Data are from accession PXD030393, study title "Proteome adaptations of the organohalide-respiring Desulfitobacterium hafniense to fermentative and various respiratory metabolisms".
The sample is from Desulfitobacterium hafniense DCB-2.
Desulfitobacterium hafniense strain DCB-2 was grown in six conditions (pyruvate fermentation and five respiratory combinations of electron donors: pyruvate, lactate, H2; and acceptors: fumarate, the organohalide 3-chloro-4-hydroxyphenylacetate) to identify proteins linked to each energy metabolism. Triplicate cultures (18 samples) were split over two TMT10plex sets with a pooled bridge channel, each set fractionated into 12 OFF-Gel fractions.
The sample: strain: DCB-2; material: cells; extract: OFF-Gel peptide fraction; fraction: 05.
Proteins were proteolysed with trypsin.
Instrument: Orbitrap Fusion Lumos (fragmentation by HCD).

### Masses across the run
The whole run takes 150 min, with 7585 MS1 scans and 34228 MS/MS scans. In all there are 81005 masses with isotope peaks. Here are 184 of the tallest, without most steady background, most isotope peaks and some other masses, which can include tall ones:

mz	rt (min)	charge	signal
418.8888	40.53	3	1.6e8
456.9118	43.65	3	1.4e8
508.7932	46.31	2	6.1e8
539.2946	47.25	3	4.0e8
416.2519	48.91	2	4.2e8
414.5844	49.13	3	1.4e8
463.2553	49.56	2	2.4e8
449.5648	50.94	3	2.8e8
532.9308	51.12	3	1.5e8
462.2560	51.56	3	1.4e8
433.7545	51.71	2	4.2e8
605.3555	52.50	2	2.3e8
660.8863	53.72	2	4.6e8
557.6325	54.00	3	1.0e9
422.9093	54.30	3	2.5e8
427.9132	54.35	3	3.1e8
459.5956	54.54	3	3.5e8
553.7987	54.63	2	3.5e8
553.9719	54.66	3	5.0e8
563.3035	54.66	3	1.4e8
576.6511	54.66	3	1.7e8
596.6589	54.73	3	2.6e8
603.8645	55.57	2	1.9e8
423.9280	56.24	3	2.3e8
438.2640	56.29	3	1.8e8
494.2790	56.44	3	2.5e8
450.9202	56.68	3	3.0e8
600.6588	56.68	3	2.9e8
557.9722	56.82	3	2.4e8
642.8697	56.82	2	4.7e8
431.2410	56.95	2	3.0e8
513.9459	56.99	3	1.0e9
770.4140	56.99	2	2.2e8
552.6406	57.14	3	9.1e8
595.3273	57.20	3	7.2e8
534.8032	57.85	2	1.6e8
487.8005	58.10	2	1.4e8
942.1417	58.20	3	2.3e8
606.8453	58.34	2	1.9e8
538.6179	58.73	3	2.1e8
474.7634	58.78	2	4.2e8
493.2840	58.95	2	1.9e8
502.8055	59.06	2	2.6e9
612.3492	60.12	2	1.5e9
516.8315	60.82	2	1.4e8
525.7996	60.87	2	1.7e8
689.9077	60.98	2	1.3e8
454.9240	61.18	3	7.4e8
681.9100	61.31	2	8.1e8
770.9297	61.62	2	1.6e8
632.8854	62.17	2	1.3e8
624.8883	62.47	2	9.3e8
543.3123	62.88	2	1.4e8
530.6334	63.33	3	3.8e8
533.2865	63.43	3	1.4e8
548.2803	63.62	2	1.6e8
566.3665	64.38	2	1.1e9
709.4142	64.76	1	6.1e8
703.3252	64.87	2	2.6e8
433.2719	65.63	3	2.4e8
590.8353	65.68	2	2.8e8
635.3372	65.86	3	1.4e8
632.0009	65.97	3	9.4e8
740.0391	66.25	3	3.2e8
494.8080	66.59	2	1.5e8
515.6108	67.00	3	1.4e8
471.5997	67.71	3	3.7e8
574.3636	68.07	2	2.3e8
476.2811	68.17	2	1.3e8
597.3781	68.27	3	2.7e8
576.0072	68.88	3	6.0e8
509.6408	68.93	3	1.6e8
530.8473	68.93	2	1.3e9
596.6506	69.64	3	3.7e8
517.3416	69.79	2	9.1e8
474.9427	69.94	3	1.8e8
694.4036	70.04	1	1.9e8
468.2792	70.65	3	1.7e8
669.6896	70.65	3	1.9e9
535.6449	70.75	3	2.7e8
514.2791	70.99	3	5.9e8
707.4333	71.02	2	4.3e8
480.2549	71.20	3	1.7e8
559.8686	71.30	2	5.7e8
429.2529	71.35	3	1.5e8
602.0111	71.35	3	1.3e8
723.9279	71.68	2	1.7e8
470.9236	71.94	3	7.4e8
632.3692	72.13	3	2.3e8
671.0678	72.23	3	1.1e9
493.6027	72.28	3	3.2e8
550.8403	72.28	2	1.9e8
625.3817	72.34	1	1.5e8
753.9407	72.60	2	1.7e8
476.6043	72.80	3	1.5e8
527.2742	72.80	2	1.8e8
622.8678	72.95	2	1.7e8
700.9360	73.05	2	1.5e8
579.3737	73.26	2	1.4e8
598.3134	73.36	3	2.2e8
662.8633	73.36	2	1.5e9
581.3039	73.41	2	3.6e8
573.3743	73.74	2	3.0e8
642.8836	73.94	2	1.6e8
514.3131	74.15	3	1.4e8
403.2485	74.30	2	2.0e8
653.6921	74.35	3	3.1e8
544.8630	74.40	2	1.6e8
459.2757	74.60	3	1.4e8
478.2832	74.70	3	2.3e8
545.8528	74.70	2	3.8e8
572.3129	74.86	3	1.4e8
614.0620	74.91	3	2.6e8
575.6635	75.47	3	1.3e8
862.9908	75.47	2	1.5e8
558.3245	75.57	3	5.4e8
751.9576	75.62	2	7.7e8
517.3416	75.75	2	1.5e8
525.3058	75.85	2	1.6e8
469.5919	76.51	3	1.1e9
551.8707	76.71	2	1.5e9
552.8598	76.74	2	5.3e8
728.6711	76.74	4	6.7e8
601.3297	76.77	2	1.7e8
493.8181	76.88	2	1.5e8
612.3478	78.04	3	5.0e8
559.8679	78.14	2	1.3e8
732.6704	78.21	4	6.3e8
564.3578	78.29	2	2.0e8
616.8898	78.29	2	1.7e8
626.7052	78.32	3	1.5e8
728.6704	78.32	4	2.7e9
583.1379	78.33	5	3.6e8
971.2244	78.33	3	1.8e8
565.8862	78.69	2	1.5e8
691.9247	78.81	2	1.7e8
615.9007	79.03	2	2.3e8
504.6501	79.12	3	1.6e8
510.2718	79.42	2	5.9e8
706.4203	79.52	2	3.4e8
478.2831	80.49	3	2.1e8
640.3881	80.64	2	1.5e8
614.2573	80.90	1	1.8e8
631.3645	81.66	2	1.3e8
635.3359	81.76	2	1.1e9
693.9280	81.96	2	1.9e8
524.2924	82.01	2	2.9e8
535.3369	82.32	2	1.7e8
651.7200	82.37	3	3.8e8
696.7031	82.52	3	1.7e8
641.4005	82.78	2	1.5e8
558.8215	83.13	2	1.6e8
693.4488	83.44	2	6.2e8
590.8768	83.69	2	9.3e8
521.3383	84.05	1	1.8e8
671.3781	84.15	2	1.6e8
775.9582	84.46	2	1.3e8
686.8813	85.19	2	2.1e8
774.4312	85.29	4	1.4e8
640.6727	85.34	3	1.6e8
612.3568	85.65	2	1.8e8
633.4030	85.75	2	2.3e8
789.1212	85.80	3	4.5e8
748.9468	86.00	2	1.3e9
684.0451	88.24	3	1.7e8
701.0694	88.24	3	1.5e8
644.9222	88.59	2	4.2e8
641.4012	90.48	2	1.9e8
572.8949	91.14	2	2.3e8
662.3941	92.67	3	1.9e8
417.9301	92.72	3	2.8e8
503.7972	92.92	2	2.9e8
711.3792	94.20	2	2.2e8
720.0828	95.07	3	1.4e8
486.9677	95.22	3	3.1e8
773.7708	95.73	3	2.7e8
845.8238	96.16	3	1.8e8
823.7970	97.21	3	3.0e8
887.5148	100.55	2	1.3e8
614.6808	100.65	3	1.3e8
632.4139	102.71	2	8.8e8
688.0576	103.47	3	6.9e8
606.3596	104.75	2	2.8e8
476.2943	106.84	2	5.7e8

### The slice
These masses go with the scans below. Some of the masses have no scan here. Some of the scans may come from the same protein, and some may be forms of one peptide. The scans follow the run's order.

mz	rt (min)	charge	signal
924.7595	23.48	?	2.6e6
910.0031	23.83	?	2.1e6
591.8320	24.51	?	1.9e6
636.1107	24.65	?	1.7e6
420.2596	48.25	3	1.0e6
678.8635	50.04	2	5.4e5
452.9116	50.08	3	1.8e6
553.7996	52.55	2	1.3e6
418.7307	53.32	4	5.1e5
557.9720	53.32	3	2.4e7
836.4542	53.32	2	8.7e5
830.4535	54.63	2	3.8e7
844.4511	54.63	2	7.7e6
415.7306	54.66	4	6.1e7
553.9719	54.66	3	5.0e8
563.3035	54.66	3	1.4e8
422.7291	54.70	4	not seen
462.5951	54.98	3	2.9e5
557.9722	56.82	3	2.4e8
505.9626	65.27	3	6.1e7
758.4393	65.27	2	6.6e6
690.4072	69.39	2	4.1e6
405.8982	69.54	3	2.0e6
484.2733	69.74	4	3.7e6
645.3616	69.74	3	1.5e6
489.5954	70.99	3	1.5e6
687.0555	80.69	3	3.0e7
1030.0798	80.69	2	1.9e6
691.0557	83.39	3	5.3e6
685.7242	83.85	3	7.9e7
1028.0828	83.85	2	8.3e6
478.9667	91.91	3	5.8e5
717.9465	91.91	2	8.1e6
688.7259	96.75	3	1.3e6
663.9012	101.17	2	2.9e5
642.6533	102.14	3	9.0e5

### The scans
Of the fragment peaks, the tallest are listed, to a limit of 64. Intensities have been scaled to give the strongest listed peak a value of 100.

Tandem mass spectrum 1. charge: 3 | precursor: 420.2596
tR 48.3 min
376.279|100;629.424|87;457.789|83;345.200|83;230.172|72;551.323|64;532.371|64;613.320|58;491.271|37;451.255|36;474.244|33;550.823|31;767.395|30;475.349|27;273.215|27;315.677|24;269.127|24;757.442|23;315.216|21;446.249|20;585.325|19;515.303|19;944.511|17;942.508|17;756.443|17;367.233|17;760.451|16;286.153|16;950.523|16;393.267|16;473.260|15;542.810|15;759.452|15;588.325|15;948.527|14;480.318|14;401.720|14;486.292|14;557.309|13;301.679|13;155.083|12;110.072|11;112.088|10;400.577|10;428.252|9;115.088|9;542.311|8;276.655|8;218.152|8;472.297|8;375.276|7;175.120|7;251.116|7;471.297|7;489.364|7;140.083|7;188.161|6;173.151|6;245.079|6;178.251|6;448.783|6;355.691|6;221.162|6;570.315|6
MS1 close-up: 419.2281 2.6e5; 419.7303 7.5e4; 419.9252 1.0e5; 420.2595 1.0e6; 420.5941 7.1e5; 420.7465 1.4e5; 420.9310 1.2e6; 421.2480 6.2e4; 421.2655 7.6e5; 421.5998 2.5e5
Candidate: [TMT6plex]-DERPGVK[TMT6plex] (confident)
Peak labels: 112.088 [imm(R-17)]; 155.083 [int PG]; 230.172 [intact tag]; 286.153 [int ER]; 315.216 [y4^2]; 315.677 [b3^2]; 345.200 [b1]; 355.691 [b4-17^2]; 376.279 [y1]; 393.267 [y5^2]; 446.249 [a2]; 448.783 [y6-18^2]; 457.789 [y6^2]; 474.244 [b2]; 475.349 [y2]; 532.371 [y3]; 613.320 [b3-17]; 629.424 [y4]; 767.395 [b5-17]

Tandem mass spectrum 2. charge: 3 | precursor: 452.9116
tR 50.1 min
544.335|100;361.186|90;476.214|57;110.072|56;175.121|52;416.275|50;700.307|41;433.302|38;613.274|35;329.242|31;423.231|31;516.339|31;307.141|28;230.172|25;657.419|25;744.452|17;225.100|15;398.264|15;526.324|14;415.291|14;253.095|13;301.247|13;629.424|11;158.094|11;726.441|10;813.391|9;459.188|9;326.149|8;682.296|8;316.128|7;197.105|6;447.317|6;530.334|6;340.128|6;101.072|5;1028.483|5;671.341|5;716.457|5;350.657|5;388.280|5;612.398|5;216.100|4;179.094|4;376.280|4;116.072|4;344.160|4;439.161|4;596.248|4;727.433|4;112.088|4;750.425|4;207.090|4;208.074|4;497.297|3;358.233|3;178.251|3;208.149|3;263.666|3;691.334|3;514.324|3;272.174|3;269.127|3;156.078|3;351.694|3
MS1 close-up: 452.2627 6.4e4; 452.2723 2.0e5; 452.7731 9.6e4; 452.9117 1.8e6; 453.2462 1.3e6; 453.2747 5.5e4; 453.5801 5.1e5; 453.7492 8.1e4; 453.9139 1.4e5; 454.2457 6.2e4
Candidate: [TMT6plex]-VSQLSHDGER (confident)
Peak labels: 101.072 [imm(Q)]; 110.072 [imm(H)]; 112.088 [imm(R-17)]; 158.094 [y1-17]; 175.121 [y1]; 197.105 [int SH-28]; 207.090 [int SH-18]; 216.100 [int SQ]; 225.100 [int SH]; 230.172 [intact tag]; 253.095 [int HD]; 301.247 [a1]; 307.141 [y5^2]; 329.242 [b1]; 340.128 [int SHD]; 344.160 [y3-17]; 350.657 [y6^2]; 361.186 [y3]; 388.280 [a2]; 398.264 [b2-18]; 416.275 [b2]; 439.161 [int HDGE]; 459.188 [y4-17]; 476.214 [y4]; 516.339 [a3]; 526.324 [b3-18]; 544.335 [b3]; 596.248 [y5-17]; 613.274 [y5]; 629.424 [a4]; 657.419 [b4]; 682.296 [y6-18]; 700.307 [y6]; 716.457 [a5]; 726.441 [b5-18]; 744.452 [b5]; 813.391 [y7]; 1028.483 [y9]

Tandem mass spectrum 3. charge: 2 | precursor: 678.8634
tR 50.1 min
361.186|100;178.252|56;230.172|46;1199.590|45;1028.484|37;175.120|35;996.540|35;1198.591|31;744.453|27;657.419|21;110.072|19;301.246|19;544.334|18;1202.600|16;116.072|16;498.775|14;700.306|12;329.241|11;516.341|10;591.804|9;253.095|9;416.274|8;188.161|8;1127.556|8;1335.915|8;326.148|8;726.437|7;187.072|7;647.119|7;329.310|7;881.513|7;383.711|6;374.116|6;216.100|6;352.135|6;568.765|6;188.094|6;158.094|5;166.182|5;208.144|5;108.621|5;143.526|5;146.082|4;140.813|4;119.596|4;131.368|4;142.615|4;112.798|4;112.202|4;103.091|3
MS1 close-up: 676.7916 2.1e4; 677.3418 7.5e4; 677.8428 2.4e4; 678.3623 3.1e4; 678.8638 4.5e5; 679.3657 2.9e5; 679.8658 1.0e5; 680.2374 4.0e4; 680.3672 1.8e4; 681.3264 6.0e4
The same neutral mass as scan 2, in a different charge state and at about the same time. Shared peaks include that scan's b2, b3, b4, b5, y1, y3, y6 and y9.
Candidate: [TMT6plex]-VSQLSHDGER (confident)
Peak labels: 110.072 [imm(H)]; 158.094 [y1-17]; 175.120 [y1]; 187.072 [int GE]; 216.100 [int SQ]; 230.172 [intact tag]; 253.095 [int HD]; 301.246 [a1]; 329.241 [b1]; 361.186 [y3]; 416.274 [b2]; 498.775 [b7^2]; 516.341 [a3]; 544.334 [b3]; 591.804 [b9^2]; 657.419 [b4]; 700.306 [y6]; 726.437 [b5-18]; 744.453 [b5]; 881.513 [b6]; 996.540 [b7]; 1028.484 [y9]

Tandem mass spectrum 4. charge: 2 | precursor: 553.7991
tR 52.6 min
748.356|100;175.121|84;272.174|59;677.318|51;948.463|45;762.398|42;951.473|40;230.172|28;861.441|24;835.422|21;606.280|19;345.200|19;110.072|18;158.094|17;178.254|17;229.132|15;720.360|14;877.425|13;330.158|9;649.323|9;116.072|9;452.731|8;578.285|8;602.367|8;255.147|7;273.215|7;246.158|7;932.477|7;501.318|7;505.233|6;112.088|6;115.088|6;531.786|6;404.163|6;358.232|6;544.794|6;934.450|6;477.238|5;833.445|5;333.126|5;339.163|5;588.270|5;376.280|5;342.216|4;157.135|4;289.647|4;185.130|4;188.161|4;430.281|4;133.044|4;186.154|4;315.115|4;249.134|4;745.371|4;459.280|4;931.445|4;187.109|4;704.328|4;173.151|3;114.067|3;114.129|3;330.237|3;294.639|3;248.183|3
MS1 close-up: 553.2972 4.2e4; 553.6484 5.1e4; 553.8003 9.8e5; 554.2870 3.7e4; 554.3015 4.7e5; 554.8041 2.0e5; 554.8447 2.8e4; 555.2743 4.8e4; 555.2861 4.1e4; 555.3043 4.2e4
Candidate: [TMT6plex]-QTFNDPR (probable)
Peak labels: 112.088 [imm(R-17)]; 158.094 [y1-17]; 175.121 [y1]; 230.172 [intact tag]; 255.147 [y2-17]; 272.174 [y2]; 330.237 [a1]; 358.232 [b1]; 459.280 [b2]; 544.794 [parent-18^2]; 835.422 [b5]; 932.477 [b6]

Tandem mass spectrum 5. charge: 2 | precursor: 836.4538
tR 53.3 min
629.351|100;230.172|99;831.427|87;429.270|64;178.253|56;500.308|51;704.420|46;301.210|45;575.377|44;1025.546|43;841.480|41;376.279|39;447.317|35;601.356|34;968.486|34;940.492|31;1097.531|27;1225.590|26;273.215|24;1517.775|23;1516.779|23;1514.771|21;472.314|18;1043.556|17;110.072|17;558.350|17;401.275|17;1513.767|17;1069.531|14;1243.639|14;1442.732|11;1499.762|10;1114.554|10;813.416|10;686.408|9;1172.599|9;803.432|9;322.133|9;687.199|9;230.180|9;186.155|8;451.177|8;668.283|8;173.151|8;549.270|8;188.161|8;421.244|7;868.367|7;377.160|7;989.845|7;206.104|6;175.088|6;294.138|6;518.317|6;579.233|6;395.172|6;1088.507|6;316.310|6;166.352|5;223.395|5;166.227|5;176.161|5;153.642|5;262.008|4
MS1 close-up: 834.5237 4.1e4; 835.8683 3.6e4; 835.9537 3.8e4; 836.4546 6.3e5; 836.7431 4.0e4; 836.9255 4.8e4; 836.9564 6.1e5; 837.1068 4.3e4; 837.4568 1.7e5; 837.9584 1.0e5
Candidate: [TMT6plex]-AQAEW[Oxidation]HEQAK[TMT6plex] (probable)
Peak labels: 110.072 [imm(H)]; 230.172 [intact tag]; 273.215 [a1]; 301.210 [b1]; 376.279 [y1]; 377.160 [int HEQ-18]; 395.172 [int HEQ]; 401.275 [a2]; 421.244 [y5^2]; 429.270 [b2]; 447.317 [y2]; 472.314 [a3]; 500.308 [b3]; 549.270 [b7^2]; 558.350 [y3-17]; 575.377 [y3]; 601.356 [a4]; 629.351 [b4]; 686.408 [y4-18]; 704.420 [y4]; 803.432 [a5]; 813.416 [b5-18]; 831.427 [b5]; 841.480 [y5]; 940.492 [a6]; 968.486 [b6]; 1025.546 [y6-18]; 1043.556 [y6]; 1069.531 [a7]; 1097.531 [b7]; 1172.599 [y7]; 1225.590 [b8]; 1243.639 [y8]

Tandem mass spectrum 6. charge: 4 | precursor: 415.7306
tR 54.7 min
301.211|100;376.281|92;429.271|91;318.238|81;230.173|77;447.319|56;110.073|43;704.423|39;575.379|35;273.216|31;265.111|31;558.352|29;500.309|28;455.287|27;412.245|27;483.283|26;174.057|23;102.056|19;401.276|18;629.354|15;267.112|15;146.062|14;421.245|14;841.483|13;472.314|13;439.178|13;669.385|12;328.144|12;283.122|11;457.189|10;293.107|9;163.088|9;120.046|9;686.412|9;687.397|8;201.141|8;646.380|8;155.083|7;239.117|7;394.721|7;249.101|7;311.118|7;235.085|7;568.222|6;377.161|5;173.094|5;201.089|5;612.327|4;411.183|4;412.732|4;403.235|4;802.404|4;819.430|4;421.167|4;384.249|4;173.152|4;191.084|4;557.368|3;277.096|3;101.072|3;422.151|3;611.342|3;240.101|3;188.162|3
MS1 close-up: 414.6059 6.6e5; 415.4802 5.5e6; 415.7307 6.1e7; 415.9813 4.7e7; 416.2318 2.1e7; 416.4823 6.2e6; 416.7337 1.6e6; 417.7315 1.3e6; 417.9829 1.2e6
Against scan 5, the neutral mass is about 12.00 Da lighter. Recurring here: scan 5's b3, b4, y1, y2, y3, y4, y5 and y5^2. Moved by the same mass: that scan's b5 to 819.430.
Candidate: [TMT6plex]-AQAEW[Trp->Kynurenin]HEQAK[TMT6plex] (probable)
Peak labels: 101.072 [imm(Q)]; 102.056 [imm(E)]; 110.073 [imm(H)]; 173.094 [int AE-28]; 201.089 [int AE]; 230.173 [intact tag]; 239.117 [int HE-28]; 249.101 [int HE-18]; 267.112 [int HE]; 273.216 [a1]; 301.211 [b1]; 328.144 [int W[Trp->Kynurenin]H]; 376.281 [y1]; 401.276 [a2]; 412.245 [b2-17]; 412.732 [y5-17^2]; 421.245 [y5^2]; 429.271 [b2]; 439.178 [int EW[Trp->Kynurenin]H-18]; 447.319 [y2]; 457.189 [int EW[Trp->Kynurenin]H]; 472.314 [a3]; 483.283 [b3-17]; 500.309 [b3]; 557.368 [y3-18]; 558.352 [y3-17]; 575.379 [y3]; 611.342 [b4-18]; 612.327 [b4-17]; 629.354 [b4]; 686.412 [y4-18]; 687.397 [y4-17]; 704.423 [y4]; 802.404 [b5-17]; 819.430 [b5]; 841.483 [y5]

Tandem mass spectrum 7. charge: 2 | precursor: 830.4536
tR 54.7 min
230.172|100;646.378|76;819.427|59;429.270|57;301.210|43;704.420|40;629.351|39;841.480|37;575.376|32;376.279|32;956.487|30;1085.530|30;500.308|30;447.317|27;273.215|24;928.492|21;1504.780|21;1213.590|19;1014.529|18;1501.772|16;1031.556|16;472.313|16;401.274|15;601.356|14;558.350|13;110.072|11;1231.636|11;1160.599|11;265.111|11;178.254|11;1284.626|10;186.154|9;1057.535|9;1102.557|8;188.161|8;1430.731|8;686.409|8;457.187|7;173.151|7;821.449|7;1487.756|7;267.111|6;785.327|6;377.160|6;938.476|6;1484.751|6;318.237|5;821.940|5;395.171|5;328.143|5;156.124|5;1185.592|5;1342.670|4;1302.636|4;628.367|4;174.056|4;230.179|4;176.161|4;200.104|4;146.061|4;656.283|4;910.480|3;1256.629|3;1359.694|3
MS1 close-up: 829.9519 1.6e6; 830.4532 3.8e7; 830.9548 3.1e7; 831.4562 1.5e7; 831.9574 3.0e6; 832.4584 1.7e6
Same neutral mass as scan 6, at another charge and at about the same time. Recurring here: that scan's b3, b4, b5, y1, y2, y3, y4 and y5.
Candidate: [TMT6plex]-AQAEW[Trp->Kynurenin]HEQAK[TMT6plex] (probable)
Peak labels: 110.072 [imm(H)]; 200.104 [int QA]; 230.172 [intact tag]; 267.111 [int HE]; 273.215 [a1]; 301.210 [b1]; 328.143 [int W[Trp->Kynurenin]H]; 376.279 [y1]; 377.160 [int HEQ-18]; 395.171 [int HEQ]; 401.274 [a2]; 429.270 [b2]; 447.317 [y2]; 457.187 [int EW[Trp->Kynurenin]H]; 472.313 [a3]; 500.308 [b3]; 558.350 [y3-17]; 575.376 [y3]; 601.356 [a4]; 629.351 [b4]; 686.409 [y4-18]; 704.420 [y4]; 819.427 [b5]; 821.449 [parent-18^2]; 821.940 [parent-17^2]; 841.480 [y5]; 928.492 [a6]; 938.476 [b6-18]; 956.487 [b6]; 1014.529 [y6-17]; 1031.556 [y6]; 1057.535 [a7]; 1085.530 [b7]; 1160.599 [y7]; 1185.592 [a8]; 1213.590 [b8]; 1231.636 [y8]; 1256.629 [a9]; 1284.626 [b9]; 1342.670 [y9-17]; 1359.694 [y9]

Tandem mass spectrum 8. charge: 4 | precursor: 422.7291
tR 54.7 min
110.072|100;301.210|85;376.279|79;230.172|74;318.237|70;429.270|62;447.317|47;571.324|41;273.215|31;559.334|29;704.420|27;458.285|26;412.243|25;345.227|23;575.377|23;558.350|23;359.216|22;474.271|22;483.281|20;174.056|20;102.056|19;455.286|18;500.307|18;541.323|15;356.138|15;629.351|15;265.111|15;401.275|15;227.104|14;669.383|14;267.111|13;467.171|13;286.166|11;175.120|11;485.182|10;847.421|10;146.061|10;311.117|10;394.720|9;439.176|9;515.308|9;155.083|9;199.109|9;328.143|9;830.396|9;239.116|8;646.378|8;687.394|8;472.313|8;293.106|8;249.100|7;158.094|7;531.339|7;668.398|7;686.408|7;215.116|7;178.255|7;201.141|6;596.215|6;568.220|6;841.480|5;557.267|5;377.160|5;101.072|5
Against scan 5, the neutral mass is about 15.99 Da heavier. The peaks in common include that scan's b2, b3, b4, y1, y2, y3, y4 and y5. Moved by the same mass, divided by the ion's charge: that scan's b5 to 847.421, b7^2 to 557.267.
Candidate: [TMT6plex]-AQAEW[Dioxidation]HEQAK[TMT6plex] (probable)
Peak labels: 101.072 [imm(Q)]; 102.056 [imm(E)]; 110.072 [imm(H)]; 230.172 [intact tag]; 239.116 [int HE-28]; 249.100 [int HE-18]; 267.111 [int HE]; 273.215 [a1]; 301.210 [b1]; 328.143 [int W[Dioxidation]H-28]; 356.138 [int W[Dioxidation]H]; 376.279 [y1]; 401.275 [a2]; 412.243 [b2-17]; 429.270 [b2]; 447.317 [y2]; 467.171 [int EW[Dioxidation]H-18]; 472.313 [a3]; 483.281 [b3-17]; 485.182 [int EW[Dioxidation]H]; 500.307 [b3]; 557.267 [b7^2]; 558.350 [y3-17]; 575.377 [y3]; 629.351 [b4]; 686.408 [y4-18]; 687.394 [y4-17]; 704.420 [y4]; 830.396 [b5-17]; 841.480 [y5]; 847.421 [b5]

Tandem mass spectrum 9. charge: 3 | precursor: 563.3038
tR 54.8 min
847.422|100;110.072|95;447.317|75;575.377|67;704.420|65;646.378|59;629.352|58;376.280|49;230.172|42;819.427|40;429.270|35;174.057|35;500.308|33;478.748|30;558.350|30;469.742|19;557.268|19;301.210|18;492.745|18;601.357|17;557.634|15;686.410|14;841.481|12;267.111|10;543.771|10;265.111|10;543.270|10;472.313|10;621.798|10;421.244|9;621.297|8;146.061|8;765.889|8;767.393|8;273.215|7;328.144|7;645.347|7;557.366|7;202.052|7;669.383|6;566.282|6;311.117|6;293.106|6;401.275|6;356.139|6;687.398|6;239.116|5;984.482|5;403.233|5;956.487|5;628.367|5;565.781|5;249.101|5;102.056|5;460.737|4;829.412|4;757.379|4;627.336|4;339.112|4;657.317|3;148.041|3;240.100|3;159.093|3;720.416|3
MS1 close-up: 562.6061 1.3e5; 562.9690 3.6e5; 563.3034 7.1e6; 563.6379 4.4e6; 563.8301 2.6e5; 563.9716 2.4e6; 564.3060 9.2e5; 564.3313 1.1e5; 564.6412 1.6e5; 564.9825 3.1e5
The same neutral mass as scan 8, at another charge and at about the same time. Shared peaks include scan 8's b4, b5, b7^2, y1, y2, y3, y4 and y5.
Candidate: [TMT6plex]-AQAEW[Dioxidation]HEQAK[TMT6plex] (probable)
Peak labels: 102.056 [imm(E)]; 110.072 [imm(H)]; 159.093 [imm(W)]; 230.172 [intact tag]; 239.116 [int HE-28]; 249.101 [int HE-18]; 267.111 [int HE]; 273.215 [a1]; 301.210 [b1]; 328.144 [int W[Dioxidation]H-28]; 356.139 [int W[Dioxidation]H]; 376.280 [y1]; 401.275 [a2]; 421.244 [y5^2]; 429.270 [b2]; 447.317 [y2]; 472.313 [a3]; 492.745 [b6^2]; 500.308 [b3]; 557.268 [b7^2]; 557.366 [y3-18]; 557.634 [parent-17^3]; 558.350 [y3-17]; 575.377 [y3]; 601.357 [a4]; 621.297 [b8^2]; 621.798 [b8^2 iso1]; 629.352 [b4]; 686.410 [y4-18]; 687.398 [y4-17]; 704.420 [y4]; 819.427 [a5]; 829.412 [b5-18]; 841.481 [y5]; 847.422 [b5]; 956.487 [a6]; 984.482 [b6]

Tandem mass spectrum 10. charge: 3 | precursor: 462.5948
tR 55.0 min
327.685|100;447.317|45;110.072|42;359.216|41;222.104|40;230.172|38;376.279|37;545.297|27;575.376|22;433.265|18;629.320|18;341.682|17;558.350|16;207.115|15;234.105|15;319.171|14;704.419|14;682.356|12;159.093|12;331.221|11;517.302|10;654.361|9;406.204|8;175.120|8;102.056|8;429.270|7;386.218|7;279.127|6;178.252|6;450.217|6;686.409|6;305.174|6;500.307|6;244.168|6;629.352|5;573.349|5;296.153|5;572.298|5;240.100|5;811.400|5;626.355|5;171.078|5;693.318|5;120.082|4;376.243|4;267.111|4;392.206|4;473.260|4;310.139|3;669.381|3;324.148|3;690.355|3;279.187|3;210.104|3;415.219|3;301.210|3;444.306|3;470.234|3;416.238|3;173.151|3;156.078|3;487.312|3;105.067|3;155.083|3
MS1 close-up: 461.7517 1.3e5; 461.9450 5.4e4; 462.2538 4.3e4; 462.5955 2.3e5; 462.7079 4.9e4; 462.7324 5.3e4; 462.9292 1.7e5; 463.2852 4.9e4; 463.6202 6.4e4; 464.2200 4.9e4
Against scan 7, the neutral mass is about 274.13 Da lighter. The peaks in common include that scan's y1, y2, y3 and y4. Shifted by that mass: that scan's b5 to 545.297 (b2 here), b6 to 682.356 (b3 here), b7 to 811.400 (b4 here).
Candidate: [TMT6plex]-EWHEQAK[TMT6plex] (confident)
Peak labels: 102.056 [imm(E)]; 110.072 [imm(H)]; 159.093 [imm(W)]; 230.172 [intact tag]; 267.111 [int HE]; 296.153 [int WH-28]; 324.148 [int WH]; 331.221 [a1]; 341.682 [b3^2]; 359.216 [b1]; 376.279 [y1]; 406.204 [b4^2]; 447.317 [y2]; 470.234 [b5^2]; 517.302 [a2]; 545.297 [b2]; 558.350 [y3-17]; 575.376 [y3]; 654.361 [a3]; 682.356 [b3]; 686.409 [y4-18]; 704.419 [y4]; 811.400 [b4]

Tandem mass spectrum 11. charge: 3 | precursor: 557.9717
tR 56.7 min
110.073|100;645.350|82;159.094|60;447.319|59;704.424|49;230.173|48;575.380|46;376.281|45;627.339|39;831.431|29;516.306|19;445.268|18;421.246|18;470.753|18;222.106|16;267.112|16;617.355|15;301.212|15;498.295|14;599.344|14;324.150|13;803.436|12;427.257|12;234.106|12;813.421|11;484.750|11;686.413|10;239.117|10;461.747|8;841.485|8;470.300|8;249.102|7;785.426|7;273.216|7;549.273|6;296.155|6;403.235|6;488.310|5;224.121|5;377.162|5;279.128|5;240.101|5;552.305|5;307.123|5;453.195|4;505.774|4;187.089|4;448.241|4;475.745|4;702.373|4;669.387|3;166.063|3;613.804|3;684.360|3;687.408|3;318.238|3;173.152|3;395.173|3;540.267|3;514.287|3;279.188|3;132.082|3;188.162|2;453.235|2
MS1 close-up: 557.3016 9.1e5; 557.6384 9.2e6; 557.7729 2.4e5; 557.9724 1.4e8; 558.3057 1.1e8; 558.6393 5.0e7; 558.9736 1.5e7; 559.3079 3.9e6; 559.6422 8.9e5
Candidate: not identified

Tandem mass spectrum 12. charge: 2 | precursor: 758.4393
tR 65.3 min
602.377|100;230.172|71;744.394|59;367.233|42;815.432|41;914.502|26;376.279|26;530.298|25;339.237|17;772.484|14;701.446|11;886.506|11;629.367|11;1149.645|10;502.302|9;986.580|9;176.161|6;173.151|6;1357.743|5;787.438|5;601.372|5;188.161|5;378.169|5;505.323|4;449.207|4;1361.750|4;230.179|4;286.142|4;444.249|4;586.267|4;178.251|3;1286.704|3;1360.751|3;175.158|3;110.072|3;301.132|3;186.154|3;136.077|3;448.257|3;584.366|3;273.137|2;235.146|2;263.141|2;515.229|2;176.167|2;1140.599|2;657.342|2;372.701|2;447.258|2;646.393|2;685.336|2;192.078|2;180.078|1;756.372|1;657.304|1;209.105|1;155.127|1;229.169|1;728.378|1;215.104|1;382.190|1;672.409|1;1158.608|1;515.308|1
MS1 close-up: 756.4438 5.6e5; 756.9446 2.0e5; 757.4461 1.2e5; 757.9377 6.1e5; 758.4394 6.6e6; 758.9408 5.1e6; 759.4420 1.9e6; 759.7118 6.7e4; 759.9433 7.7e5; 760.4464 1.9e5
Candidate: [TMT6plex]-HYVDAVPEK[TMT6plex] (confident)
Peak labels: 110.072 [imm(H)]; 136.077 [imm(Y)]; 215.104 [int VD]; 230.172 [intact tag]; 235.146 [int YV-28]; 263.141 [int YV]; 286.142 [int VDA]; 339.237 [a1]; 367.233 [b1]; 372.701 [b4^2]; 376.279 [y1]; 378.169 [int YVD]; 449.207 [int YVDA]; 502.302 [a2]; 505.323 [y2]; 530.298 [b2]; 584.366 [y3-18]; 601.372 [a3]; 602.377 [y3]; 629.367 [b3]; 701.446 [y4]; 744.394 [b4]; 772.484 [y5]; 787.438 [a5]; 815.432 [b5]; 886.506 [a6]; 914.502 [b6]; 986.580 [y7]; 1140.599 [b8]; 1149.645 [y8]

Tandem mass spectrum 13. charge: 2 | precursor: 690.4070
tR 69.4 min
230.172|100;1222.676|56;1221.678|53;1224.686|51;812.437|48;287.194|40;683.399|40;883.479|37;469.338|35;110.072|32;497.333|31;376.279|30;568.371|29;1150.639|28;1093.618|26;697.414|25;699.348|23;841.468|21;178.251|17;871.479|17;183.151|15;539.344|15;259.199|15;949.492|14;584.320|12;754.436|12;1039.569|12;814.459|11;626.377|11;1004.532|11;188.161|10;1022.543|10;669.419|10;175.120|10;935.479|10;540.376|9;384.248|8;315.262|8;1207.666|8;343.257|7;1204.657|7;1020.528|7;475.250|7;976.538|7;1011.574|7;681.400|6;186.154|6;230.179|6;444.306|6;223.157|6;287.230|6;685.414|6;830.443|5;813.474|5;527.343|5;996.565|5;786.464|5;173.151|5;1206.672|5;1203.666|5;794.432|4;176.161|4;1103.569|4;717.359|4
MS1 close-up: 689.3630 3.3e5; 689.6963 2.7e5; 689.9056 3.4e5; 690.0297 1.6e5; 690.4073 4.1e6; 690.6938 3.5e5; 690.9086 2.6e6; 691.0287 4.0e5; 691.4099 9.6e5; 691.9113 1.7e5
Candidate: [TMT6plex]-GPIAQ[Deamidated]GSYK[TMT6plex] (confident)
Peak labels: 230.172 [intact tag]; 259.199 [a1]; 287.194 [b1]; 376.279 [y1]; 384.248 [b2]; 469.338 [a3]; 497.333 [b3]; 539.344 [y2]; 540.376 [a4]; 568.371 [b4]; 626.377 [y3]; 669.419 [a5]; 681.400 [parent-18^2]; 683.399 [y4]; 697.414 [b5]; 754.436 [b6]; 794.432 [y5-18]; 812.437 [y5]; 813.474 [a7]; 841.468 [b7]; 883.479 [y6]; 976.538 [a8]; 996.565 [y7]; 1004.532 [b8]; 1093.618 [y8]

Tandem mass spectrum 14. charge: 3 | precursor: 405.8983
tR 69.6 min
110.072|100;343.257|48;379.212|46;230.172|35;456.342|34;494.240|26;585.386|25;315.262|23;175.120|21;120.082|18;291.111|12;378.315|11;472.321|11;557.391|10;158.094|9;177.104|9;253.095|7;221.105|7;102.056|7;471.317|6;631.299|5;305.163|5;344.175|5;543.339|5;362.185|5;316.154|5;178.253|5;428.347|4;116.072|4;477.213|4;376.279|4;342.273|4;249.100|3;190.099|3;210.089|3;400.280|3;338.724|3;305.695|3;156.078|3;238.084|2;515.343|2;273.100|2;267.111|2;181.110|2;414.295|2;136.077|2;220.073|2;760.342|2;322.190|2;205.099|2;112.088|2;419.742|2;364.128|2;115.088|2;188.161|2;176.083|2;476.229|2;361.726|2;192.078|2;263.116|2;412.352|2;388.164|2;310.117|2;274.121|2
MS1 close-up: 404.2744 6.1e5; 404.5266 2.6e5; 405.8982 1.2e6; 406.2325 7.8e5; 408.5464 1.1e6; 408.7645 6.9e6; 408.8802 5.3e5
Candidate: [TMT6plex]-ILEHDGFR (confident)
Peak labels: 102.056 [imm(E)]; 110.072 [imm(H)]; 112.088 [imm(R-17)]; 120.082 [imm(F)]; 158.094 [y1-17]; 175.120 [y1]; 177.104 [int GF-28]; 205.099 [int GF]; 230.172 [intact tag]; 249.100 [int EH-18]; 253.095 [int HD]; 267.111 [int EH]; 305.163 [y2-17]; 310.117 [int HDG]; 315.262 [a1]; 316.154 [y5^2]; 322.190 [y2]; 343.257 [b1]; 361.726 [b4^2]; 362.185 [y3-17]; 379.212 [y3]; 428.347 [a2]; 456.342 [b2]; 476.229 [y4-18]; 477.213 [y4-17]; 494.240 [y4]; 557.391 [a3]; 585.386 [b3]; 631.299 [y5]; 760.342 [y6]

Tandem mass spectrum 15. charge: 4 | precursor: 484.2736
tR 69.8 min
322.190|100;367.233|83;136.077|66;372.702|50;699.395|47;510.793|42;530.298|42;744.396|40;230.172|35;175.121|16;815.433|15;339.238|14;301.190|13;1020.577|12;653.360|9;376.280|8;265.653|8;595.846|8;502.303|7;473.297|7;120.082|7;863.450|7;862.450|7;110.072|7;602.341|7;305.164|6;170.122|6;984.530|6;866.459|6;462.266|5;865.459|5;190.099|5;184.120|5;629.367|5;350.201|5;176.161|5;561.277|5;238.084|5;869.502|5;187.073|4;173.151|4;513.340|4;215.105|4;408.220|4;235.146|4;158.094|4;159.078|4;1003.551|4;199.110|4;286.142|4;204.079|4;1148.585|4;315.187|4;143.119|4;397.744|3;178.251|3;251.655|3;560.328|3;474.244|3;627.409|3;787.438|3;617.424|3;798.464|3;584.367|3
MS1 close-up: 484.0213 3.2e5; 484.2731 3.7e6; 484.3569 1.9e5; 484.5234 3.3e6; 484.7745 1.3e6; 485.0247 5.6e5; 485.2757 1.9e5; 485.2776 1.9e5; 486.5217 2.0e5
Relative to scan 12, the neutral mass is about 418.20 Da heavier. The peaks in common include that scan's b1, b2, b3, b4, b4^2 and b5. Shifted by that mass: that scan's y3 to 1020.577 (y6 here).
Candidate: [TMT6plex]-HYVDAVPEK[TMT6plex]DFR (confident)
Peak labels: 110.072 [imm(H)]; 120.082 [imm(F)]; 136.077 [imm(Y)]; 158.094 [y1-17]; 159.078 [int DA-28]; 175.121 [y1]; 184.120 [b1^2]; 187.073 [int DA]; 215.105 [int VD]; 230.172 [intact tag]; 265.653 [b2^2]; 286.142 [int VDA]; 305.164 [y2-17]; 315.187 [b3^2]; 322.190 [y2]; 339.238 [a1]; 367.233 [b1]; 372.702 [b4^2]; 397.744 [y4^2]; 408.220 [b5^2]; 462.266 [y5^2]; 473.297 [int K[TMT6plex]D]; 502.303 [a2]; 510.793 [y6^2]; 530.298 [b2]; 560.328 [y7^2]; 584.367 [int PEK[TMT6plex]]; 595.846 [y8^2]; 602.341 [int EK[TMT6plex]D]; 629.367 [b3]; 653.360 [y9^2]; 699.395 [int PEK[TMT6plex]D]; 744.396 [b4]; 787.438 [a5]; 815.433 [b5]; 1003.551 [y6-17]; 1020.577 [y6]

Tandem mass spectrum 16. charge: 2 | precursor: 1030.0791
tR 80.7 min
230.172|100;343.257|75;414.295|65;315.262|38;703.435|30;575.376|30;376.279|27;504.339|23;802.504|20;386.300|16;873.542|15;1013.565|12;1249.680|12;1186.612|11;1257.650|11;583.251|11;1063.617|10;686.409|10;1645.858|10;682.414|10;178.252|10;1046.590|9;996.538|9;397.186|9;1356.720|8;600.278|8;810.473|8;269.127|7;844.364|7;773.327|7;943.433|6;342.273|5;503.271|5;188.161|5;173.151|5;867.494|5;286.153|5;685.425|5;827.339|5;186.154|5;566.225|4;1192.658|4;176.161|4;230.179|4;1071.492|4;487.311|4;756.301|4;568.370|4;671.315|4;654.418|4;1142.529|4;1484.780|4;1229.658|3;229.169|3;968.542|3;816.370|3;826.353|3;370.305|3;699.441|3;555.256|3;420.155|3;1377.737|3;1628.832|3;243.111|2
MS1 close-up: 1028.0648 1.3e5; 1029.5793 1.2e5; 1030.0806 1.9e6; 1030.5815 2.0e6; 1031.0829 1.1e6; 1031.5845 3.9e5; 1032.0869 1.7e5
Candidate: [TMT6plex]-LAPGNQGEW[Trp->Kynurenin]AVQAQK[TMT6plex] (probable)
Peak labels: 230.172 [intact tag]; 243.111 [int NQ]; 269.127 [int PGN]; 315.262 [a1]; 343.257 [b1]; 376.279 [y1]; 386.300 [a2]; 397.186 [int PGNQ]; 414.295 [b2]; 487.311 [y2-17]; 504.339 [y2]; 568.370 [b4]; 575.376 [y3]; 583.251 [int PGNQGE]; 654.418 [a5]; 682.414 [b5]; 685.425 [y4-18]; 686.409 [y4-17]; 703.435 [y4]; 802.504 [y5]; 810.473 [b6]; 867.494 [b7]; 873.542 [y6]; 968.542 [a8]; 996.538 [b8]; 1046.590 [y7-17]; 1063.617 [y7]; 1186.612 [b9]; 1192.658 [y8]; 1229.658 [a10]; 1249.680 [y9]; 1257.650 [b10]; 1356.720 [b11]; 1377.737 [y10]; 1484.780 [b12]; 1628.832 [y13-17]; 1645.858 [y13]

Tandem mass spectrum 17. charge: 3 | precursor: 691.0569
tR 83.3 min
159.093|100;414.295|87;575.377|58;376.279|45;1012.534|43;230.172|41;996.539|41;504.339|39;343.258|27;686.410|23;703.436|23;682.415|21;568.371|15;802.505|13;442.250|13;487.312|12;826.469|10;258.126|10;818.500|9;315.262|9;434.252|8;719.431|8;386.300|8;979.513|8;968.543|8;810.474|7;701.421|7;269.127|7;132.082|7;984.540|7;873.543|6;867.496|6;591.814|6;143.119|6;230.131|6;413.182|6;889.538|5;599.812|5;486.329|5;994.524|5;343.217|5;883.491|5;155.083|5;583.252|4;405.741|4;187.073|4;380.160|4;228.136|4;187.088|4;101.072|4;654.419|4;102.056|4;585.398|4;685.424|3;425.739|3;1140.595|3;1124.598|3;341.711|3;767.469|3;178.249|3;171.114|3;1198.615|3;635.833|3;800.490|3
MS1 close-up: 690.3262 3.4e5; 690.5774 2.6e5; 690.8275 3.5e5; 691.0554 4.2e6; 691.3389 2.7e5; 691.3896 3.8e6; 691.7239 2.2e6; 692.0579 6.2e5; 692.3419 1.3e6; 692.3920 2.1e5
Relative to scan 16, this peptide measures about 12.01 Da heavier. Shared peaks include scan 16's b7, b8, y1, y2, y3, y4, y5 and y6. Moved by the same mass: that scan's b9 to 1198.615.
Candidate: [TMT6plex]-LAPGNQGEW[Oxidation]AVQAQK[TMT6plex] (likely)
Peak labels: 101.072 [imm(Q)]; 102.056 [imm(E)]; 143.119 [int AV-28]; 155.083 [int PG]; 159.093 [imm(W)]; 171.114 [int AV]; 187.073 [int GE]; 228.136 [int VQ]; 230.172 [intact tag]; 269.127 [int PGN]; 315.262 [a1]; 343.258 [b1]; 376.279 [y1]; 386.300 [a2]; 414.295 [b2]; 486.329 [y2-18]; 487.312 [y2-17]; 504.339 [y2]; 568.371 [b4]; 575.377 [y3]; 583.252 [int PGNQGE]; 654.419 [a5]; 682.415 [b5]; 685.424 [y4-18]; 686.410 [y4-17]; 703.436 [y4]; 802.505 [y5]; 810.474 [b6]; 867.496 [b7]; 873.543 [y6]; 968.543 [a8]; 979.513 [b8-17]; 996.539 [b8]; 1198.615 [b9]

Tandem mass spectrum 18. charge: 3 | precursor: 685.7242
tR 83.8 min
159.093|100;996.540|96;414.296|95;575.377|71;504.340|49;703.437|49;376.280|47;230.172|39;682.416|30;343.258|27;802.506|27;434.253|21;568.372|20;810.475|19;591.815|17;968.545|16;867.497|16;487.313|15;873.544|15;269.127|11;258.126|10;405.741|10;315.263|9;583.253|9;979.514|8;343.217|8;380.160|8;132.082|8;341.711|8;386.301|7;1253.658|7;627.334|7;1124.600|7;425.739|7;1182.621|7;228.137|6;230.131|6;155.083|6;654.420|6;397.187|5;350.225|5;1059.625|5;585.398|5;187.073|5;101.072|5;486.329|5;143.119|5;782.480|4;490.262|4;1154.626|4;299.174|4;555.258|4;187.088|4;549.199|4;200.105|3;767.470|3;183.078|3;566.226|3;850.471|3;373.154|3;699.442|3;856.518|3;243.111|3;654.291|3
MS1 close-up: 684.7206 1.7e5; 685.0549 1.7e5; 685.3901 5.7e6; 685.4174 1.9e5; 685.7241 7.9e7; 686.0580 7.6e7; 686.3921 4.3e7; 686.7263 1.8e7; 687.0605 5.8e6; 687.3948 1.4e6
Compared with scan 16, the neutral mass is about 3.99 Da lighter. Recurring here: that scan's b7, b8, y1, y2, y3, y4, y5 and y6. Moved by the same mass: that scan's b9 to 1182.621, b10 to 1253.658, y7 to 1059.625.
Candidate: [TMT6plex]-LAPGNQGEWAVQAQK[TMT6plex] (confident)
Peak labels: 101.072 [imm(Q)]; 155.083 [int PG]; 159.093 [imm(W)]; 187.073 [int GE]; 200.105 [int QA]; 228.137 [int VQ]; 230.131 [int WA-28]; 230.172 [intact tag]; 243.111 [int NQ]; 258.126 [int WA]; 269.127 [int PGN]; 299.174 [int AVQ]; 315.263 [a1]; 343.258 [b1]; 373.154 [int GEW]; 376.280 [y1]; 386.301 [a2]; 397.187 [int PGNQ]; 414.296 [b2]; 486.329 [y2-18]; 487.313 [y2-17]; 504.340 [y2]; 568.372 [b4]; 575.377 [y3]; 583.253 [int PGNQGE]; 654.420 [a5]; 682.416 [b5]; 703.437 [y4]; 782.480 [a6]; 802.506 [y5]; 810.475 [b6]; 850.471 [b7-17]; 856.518 [y6-17]; 867.497 [b7]; 873.544 [y6]; 968.545 [a8]; 979.514 [b8-17]; 996.540 [b8]; 1059.625 [y7]; 1154.626 [a9]; 1182.621 [b9]; 1253.658 [b10]

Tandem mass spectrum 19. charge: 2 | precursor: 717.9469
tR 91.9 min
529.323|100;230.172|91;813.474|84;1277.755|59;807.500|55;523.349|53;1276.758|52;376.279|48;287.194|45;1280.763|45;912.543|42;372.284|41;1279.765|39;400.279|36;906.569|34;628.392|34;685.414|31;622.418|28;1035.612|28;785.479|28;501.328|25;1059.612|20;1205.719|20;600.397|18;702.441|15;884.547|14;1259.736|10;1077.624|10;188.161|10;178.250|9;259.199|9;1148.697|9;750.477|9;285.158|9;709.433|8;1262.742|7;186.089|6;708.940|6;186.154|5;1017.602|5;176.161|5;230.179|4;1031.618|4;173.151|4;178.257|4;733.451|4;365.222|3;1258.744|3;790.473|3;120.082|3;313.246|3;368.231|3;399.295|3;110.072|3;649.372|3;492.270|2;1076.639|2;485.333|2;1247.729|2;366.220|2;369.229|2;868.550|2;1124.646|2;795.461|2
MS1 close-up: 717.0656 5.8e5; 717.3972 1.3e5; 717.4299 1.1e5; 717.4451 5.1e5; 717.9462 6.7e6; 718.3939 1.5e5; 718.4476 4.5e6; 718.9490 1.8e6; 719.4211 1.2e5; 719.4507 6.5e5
Candidate: [TMT6plex]-GIEVGQVFK[TMT6plex] (confident)
Peak labels: 120.082 [imm(F)]; 186.089 [int GQ]; 230.172 [intact tag]; 259.199 [a1]; 285.158 [int VGQ]; 287.194 [b1]; 372.284 [a2]; 376.279 [y1]; 400.279 [b2]; 501.328 [a3]; 523.349 [y2]; 529.323 [b3]; 600.397 [a4]; 622.418 [y3]; 628.392 [b4]; 685.414 [b5]; 708.940 [parent-18^2]; 709.433 [parent-17^2]; 733.451 [y4-17]; 750.477 [y4]; 785.479 [a6]; 790.473 [y5-17]; 795.461 [b6-18]; 807.500 [y5]; 813.474 [b6]; 884.547 [a7]; 906.569 [y6]; 912.543 [b7]; 1017.602 [y7-18]; 1031.618 [a8]; 1035.612 [y7]; 1059.612 [b8]; 1148.697 [y8]

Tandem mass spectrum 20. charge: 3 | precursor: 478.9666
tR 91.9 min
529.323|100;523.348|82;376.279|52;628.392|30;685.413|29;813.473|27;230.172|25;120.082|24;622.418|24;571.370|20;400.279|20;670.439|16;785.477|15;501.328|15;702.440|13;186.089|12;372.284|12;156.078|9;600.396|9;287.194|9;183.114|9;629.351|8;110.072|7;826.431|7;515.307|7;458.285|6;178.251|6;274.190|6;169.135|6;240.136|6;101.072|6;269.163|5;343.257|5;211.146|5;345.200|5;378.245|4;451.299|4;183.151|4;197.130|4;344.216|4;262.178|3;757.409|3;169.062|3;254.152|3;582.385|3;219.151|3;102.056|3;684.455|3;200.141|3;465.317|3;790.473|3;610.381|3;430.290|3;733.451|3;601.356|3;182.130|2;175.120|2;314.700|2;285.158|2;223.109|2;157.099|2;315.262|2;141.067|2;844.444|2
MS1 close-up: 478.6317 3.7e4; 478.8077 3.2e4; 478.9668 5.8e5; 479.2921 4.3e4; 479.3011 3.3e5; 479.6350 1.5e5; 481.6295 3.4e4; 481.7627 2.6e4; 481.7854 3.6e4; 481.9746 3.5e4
Same neutral mass as scan 19, at another charge and at about the same time. Recurring here: that scan's b2, b3, b4, b5, b6, y1, y2 and y3.
Candidate: [TMT6plex]-GIEVGQVFK[TMT6plex] (confident)
Peak labels: 101.072 [imm(Q)]; 102.056 [imm(E)]; 120.082 [imm(F)]; 157.099 [int VG]; 186.089 [int GQ]; 230.172 [intact tag]; 262.178 [y2^2]; 285.158 [int VGQ]; 287.194 [b1]; 372.284 [a2]; 376.279 [y1]; 400.279 [b2]; 501.328 [a3]; 523.348 [y2]; 529.323 [b3]; 600.396 [a4]; 610.381 [b4-18]; 622.418 [y3]; 628.392 [b4]; 685.413 [b5]; 733.451 [y4-17]; 785.477 [a6]; 790.473 [y5-17]; 813.473 [b6]

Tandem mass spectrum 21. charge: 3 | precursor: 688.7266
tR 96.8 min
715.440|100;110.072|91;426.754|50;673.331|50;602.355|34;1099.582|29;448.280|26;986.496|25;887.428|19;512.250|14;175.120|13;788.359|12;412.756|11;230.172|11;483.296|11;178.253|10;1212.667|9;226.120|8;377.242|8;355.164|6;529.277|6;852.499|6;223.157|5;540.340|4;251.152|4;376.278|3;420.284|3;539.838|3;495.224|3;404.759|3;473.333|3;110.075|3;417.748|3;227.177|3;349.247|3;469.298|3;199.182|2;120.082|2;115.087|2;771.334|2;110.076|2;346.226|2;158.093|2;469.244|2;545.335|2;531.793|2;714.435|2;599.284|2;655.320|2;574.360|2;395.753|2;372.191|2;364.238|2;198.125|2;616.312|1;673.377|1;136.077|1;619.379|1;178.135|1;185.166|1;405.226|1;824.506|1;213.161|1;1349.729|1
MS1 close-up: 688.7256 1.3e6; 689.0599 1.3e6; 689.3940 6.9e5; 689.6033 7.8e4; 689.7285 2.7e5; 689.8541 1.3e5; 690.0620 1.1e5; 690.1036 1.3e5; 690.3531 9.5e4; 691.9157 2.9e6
Candidate: [TMT6plex]-FAPGLHILVVDGSPQER (confident)
Peak labels: 110.072 [imm(H)]; 120.082 [imm(F)]; 158.093 [y1-17]; 175.120 [y1]; 185.166 [int LV-28]; 198.125 [int PQ-28]; 199.182 [int IL-28]; 213.161 [int LV]; 223.157 [int LH-28]; 226.120 [int PQ]; 227.177 [int IL]; 230.172 [intact tag]; 251.152 [int LH]; 349.247 [a1]; 355.164 [int PQE]; 364.238 [int LHI]; 377.242 [b1]; 405.226 [int PGLH]; 417.748 [b6-18^2]; 420.284 [a2]; 426.754 [b6^2]; 448.280 [b2]; 483.296 [b7^2]; 512.250 [y4-17]; 529.277 [y4]; 539.838 [b8^2]; 540.340 [b8^2 iso1]; 545.335 [b3]; 574.360 [a4]; 599.284 [y5-17]; 602.355 [b4]; 616.312 [y5]; 655.320 [y6-18]; 673.331 [y6]; 715.440 [b5]; 771.334 [y7-17]; 788.359 [y7]; 824.506 [a6]; 852.499 [b6]; 887.428 [y8]; 986.496 [y9]; 1099.582 [y10]; 1212.667 [y11]; 1349.729 [y12]

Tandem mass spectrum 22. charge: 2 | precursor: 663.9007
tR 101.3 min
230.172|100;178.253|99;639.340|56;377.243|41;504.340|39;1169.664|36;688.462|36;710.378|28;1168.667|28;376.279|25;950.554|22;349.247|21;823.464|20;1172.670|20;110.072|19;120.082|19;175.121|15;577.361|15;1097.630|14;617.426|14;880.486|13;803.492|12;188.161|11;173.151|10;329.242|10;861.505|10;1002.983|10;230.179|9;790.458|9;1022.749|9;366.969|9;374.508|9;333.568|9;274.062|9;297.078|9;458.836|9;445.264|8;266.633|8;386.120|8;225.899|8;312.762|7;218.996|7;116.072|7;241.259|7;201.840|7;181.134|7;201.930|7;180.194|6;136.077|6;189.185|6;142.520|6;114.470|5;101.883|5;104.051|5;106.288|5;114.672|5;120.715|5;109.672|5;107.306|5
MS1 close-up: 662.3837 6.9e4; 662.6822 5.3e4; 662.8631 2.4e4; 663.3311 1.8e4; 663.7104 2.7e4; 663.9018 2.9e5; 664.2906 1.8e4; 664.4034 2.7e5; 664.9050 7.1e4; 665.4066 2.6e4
Candidate: [TMT6plex]-FFDALGAK[TMT6plex] (confident)
Peak labels: 120.082 [imm(F)]; 230.172 [intact tag]; 349.247 [a1]; 376.279 [y1]; 377.243 [b1]; 504.340 [y3]; 617.426 [y4]; 639.340 [b3]; 688.462 [y5]; 710.378 [b4]; 803.492 [y6]; 823.464 [b5]; 880.486 [b6]; 950.554 [y7]

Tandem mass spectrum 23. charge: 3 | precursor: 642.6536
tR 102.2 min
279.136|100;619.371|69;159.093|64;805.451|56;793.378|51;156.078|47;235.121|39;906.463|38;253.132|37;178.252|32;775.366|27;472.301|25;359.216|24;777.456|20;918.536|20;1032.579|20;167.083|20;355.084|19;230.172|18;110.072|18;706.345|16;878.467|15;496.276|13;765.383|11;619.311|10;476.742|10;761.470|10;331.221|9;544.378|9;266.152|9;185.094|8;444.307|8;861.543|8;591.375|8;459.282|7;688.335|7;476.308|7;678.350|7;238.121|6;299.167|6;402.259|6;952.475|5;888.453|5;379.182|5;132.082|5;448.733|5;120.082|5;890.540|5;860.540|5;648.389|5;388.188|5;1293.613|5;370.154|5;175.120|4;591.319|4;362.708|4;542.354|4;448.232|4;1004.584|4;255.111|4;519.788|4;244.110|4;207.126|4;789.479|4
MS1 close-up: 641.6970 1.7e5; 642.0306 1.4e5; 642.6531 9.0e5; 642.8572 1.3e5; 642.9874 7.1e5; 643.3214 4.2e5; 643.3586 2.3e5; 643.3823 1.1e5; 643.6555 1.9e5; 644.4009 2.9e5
Candidate: no reliable match

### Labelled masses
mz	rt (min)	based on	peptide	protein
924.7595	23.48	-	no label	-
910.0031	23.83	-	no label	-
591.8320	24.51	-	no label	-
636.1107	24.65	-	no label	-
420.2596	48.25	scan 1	[TMT6plex]-DERPGVK[TMT6plex]	proS
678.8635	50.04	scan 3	[TMT6plex]-VSQLSHDGER	Non-specific serine/threonine protein kinase (B8FUB3)
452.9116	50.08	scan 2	[TMT6plex]-VSQLSHDGER	Non-specific serine/threonine protein kinase (B8FUB3)
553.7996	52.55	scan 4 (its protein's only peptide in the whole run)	[TMT6plex]-QTFNDPR	Uncharacterized protein (B8FV09) (rests on one peptide)
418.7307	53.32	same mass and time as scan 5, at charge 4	[TMT6plex]-AQAEW[Oxidation]HEQAK[TMT6plex]	Major membrane immunogen, membrane-anchored lipoprotein (B8FP30)
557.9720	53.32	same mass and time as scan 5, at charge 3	[TMT6plex]-AQAEW[Oxidation]HEQAK[TMT6plex]	Major membrane immunogen, membrane-anchored lipoprotein (B8FP30)
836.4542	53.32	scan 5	[TMT6plex]-AQAEW[Oxidation]HEQAK[TMT6plex]	Major membrane immunogen, membrane-anchored lipoprotein (B8FP30)
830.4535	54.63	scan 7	[TMT6plex]-AQAEW[Trp->Kynurenin]HEQAK[TMT6plex]	Major membrane immunogen, membrane-anchored lipoprotein (B8FP30)
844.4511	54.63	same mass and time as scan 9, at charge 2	[TMT6plex]-AQAEW[Dioxidation]HEQAK[TMT6plex]	Major membrane immunogen, membrane-anchored lipoprotein (B8FP30)
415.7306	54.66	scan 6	[TMT6plex]-AQAEW[Trp->Kynurenin]HEQAK[TMT6plex]	Major membrane immunogen, membrane-anchored lipoprotein (B8FP30)
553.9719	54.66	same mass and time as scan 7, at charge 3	[TMT6plex]-AQAEW[Trp->Kynurenin]HEQAK[TMT6plex]	Major membrane immunogen, membrane-anchored lipoprotein (B8FP30)
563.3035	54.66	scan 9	[TMT6plex]-AQAEW[Dioxidation]HEQAK[TMT6plex]	Major membrane immunogen, membrane-anchored lipoprotein (B8FP30)
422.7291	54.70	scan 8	[TMT6plex]-AQAEW[Dioxidation]HEQAK[TMT6plex]	Major membrane immunogen, membrane-anchored lipoprotein (B8FP30)
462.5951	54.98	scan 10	[TMT6plex]-EWHEQAK[TMT6plex]	Major membrane immunogen, membrane-anchored lipoprotein (B8FP30)
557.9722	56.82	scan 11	no label	-
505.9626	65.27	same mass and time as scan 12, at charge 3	[TMT6plex]-HYVDAVPEK[TMT6plex]	proS
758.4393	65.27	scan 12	[TMT6plex]-HYVDAVPEK[TMT6plex]	proS
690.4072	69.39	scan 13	[TMT6plex]-GPIAQ[Deamidated]GSYK[TMT6plex]	Major membrane immunogen, membrane-anchored lipoprotein (B8FP30)
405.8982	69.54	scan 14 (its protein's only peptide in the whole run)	[TMT6plex]-ILEHDGFR	NADH dehydrogenase (Ubiquinone) 30 kDa subunit (B8FUL9) (rests on one peptide)
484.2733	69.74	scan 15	[TMT6plex]-HYVDAVPEK[TMT6plex]DFR	proS
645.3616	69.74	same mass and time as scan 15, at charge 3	[TMT6plex]-HYVDAVPEK[TMT6plex]DFR	proS
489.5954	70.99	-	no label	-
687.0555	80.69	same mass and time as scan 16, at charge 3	[TMT6plex]-LAPGNQGEW[Trp->Kynurenin]AVQAQK[TMT6plex]	Major membrane immunogen, membrane-anchored lipoprotein (B8FP30)
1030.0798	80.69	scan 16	[TMT6plex]-LAPGNQGEW[Trp->Kynurenin]AVQAQK[TMT6plex]	Major membrane immunogen, membrane-anchored lipoprotein (B8FP30)
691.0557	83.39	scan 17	[TMT6plex]-LAPGNQGEW[Oxidation]AVQAQK[TMT6plex] (uncertain)	Major membrane immunogen, membrane-anchored lipoprotein (B8FP30), if the peptide is right
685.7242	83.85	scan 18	[TMT6plex]-LAPGNQGEWAVQAQK[TMT6plex]	Major membrane immunogen, membrane-anchored lipoprotein (B8FP30)
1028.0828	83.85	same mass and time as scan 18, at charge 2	[TMT6plex]-LAPGNQGEWAVQAQK[TMT6plex]	Major membrane immunogen, membrane-anchored lipoprotein (B8FP30)
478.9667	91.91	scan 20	[TMT6plex]-GIEVGQVFK[TMT6plex]	proS
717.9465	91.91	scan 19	[TMT6plex]-GIEVGQVFK[TMT6plex]	proS
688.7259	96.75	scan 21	[TMT6plex]-FAPGLHILVVDGSPQER	Non-specific serine/threonine protein kinase (B8FUB3)
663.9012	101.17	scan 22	[TMT6plex]-FFDALGAK[TMT6plex]	Non-specific serine/threonine protein kinase (B8FUB3)
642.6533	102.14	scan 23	no label	-

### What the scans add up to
- Scans 1, 12, 15, 19 and 20: 4 peptides of Proline--tRNA ligase (proS, B8FR28). These scans cover residues 368-379, 407-415 and 511-517 of its 575 residues.
- Scans 2, 3, 21 and 22: 3 peptides of Non-specific serine/threonine protein kinase (Dhaf_2499, B8FUB3). These scans cover residues 33-42, 240-247 and 689-705 of its 1082 residues.
- Scans 5, 6, 7, 8, 9, 10, 13, 16 and 18: 4 peptides of Major membrane immunogen, membrane-anchored lipoprotein (Dhaf_1503, B8FP30). These scans cover residues 232-241, 289-297 and 353-367 of its 415 residues. Scan 17 may belong here too.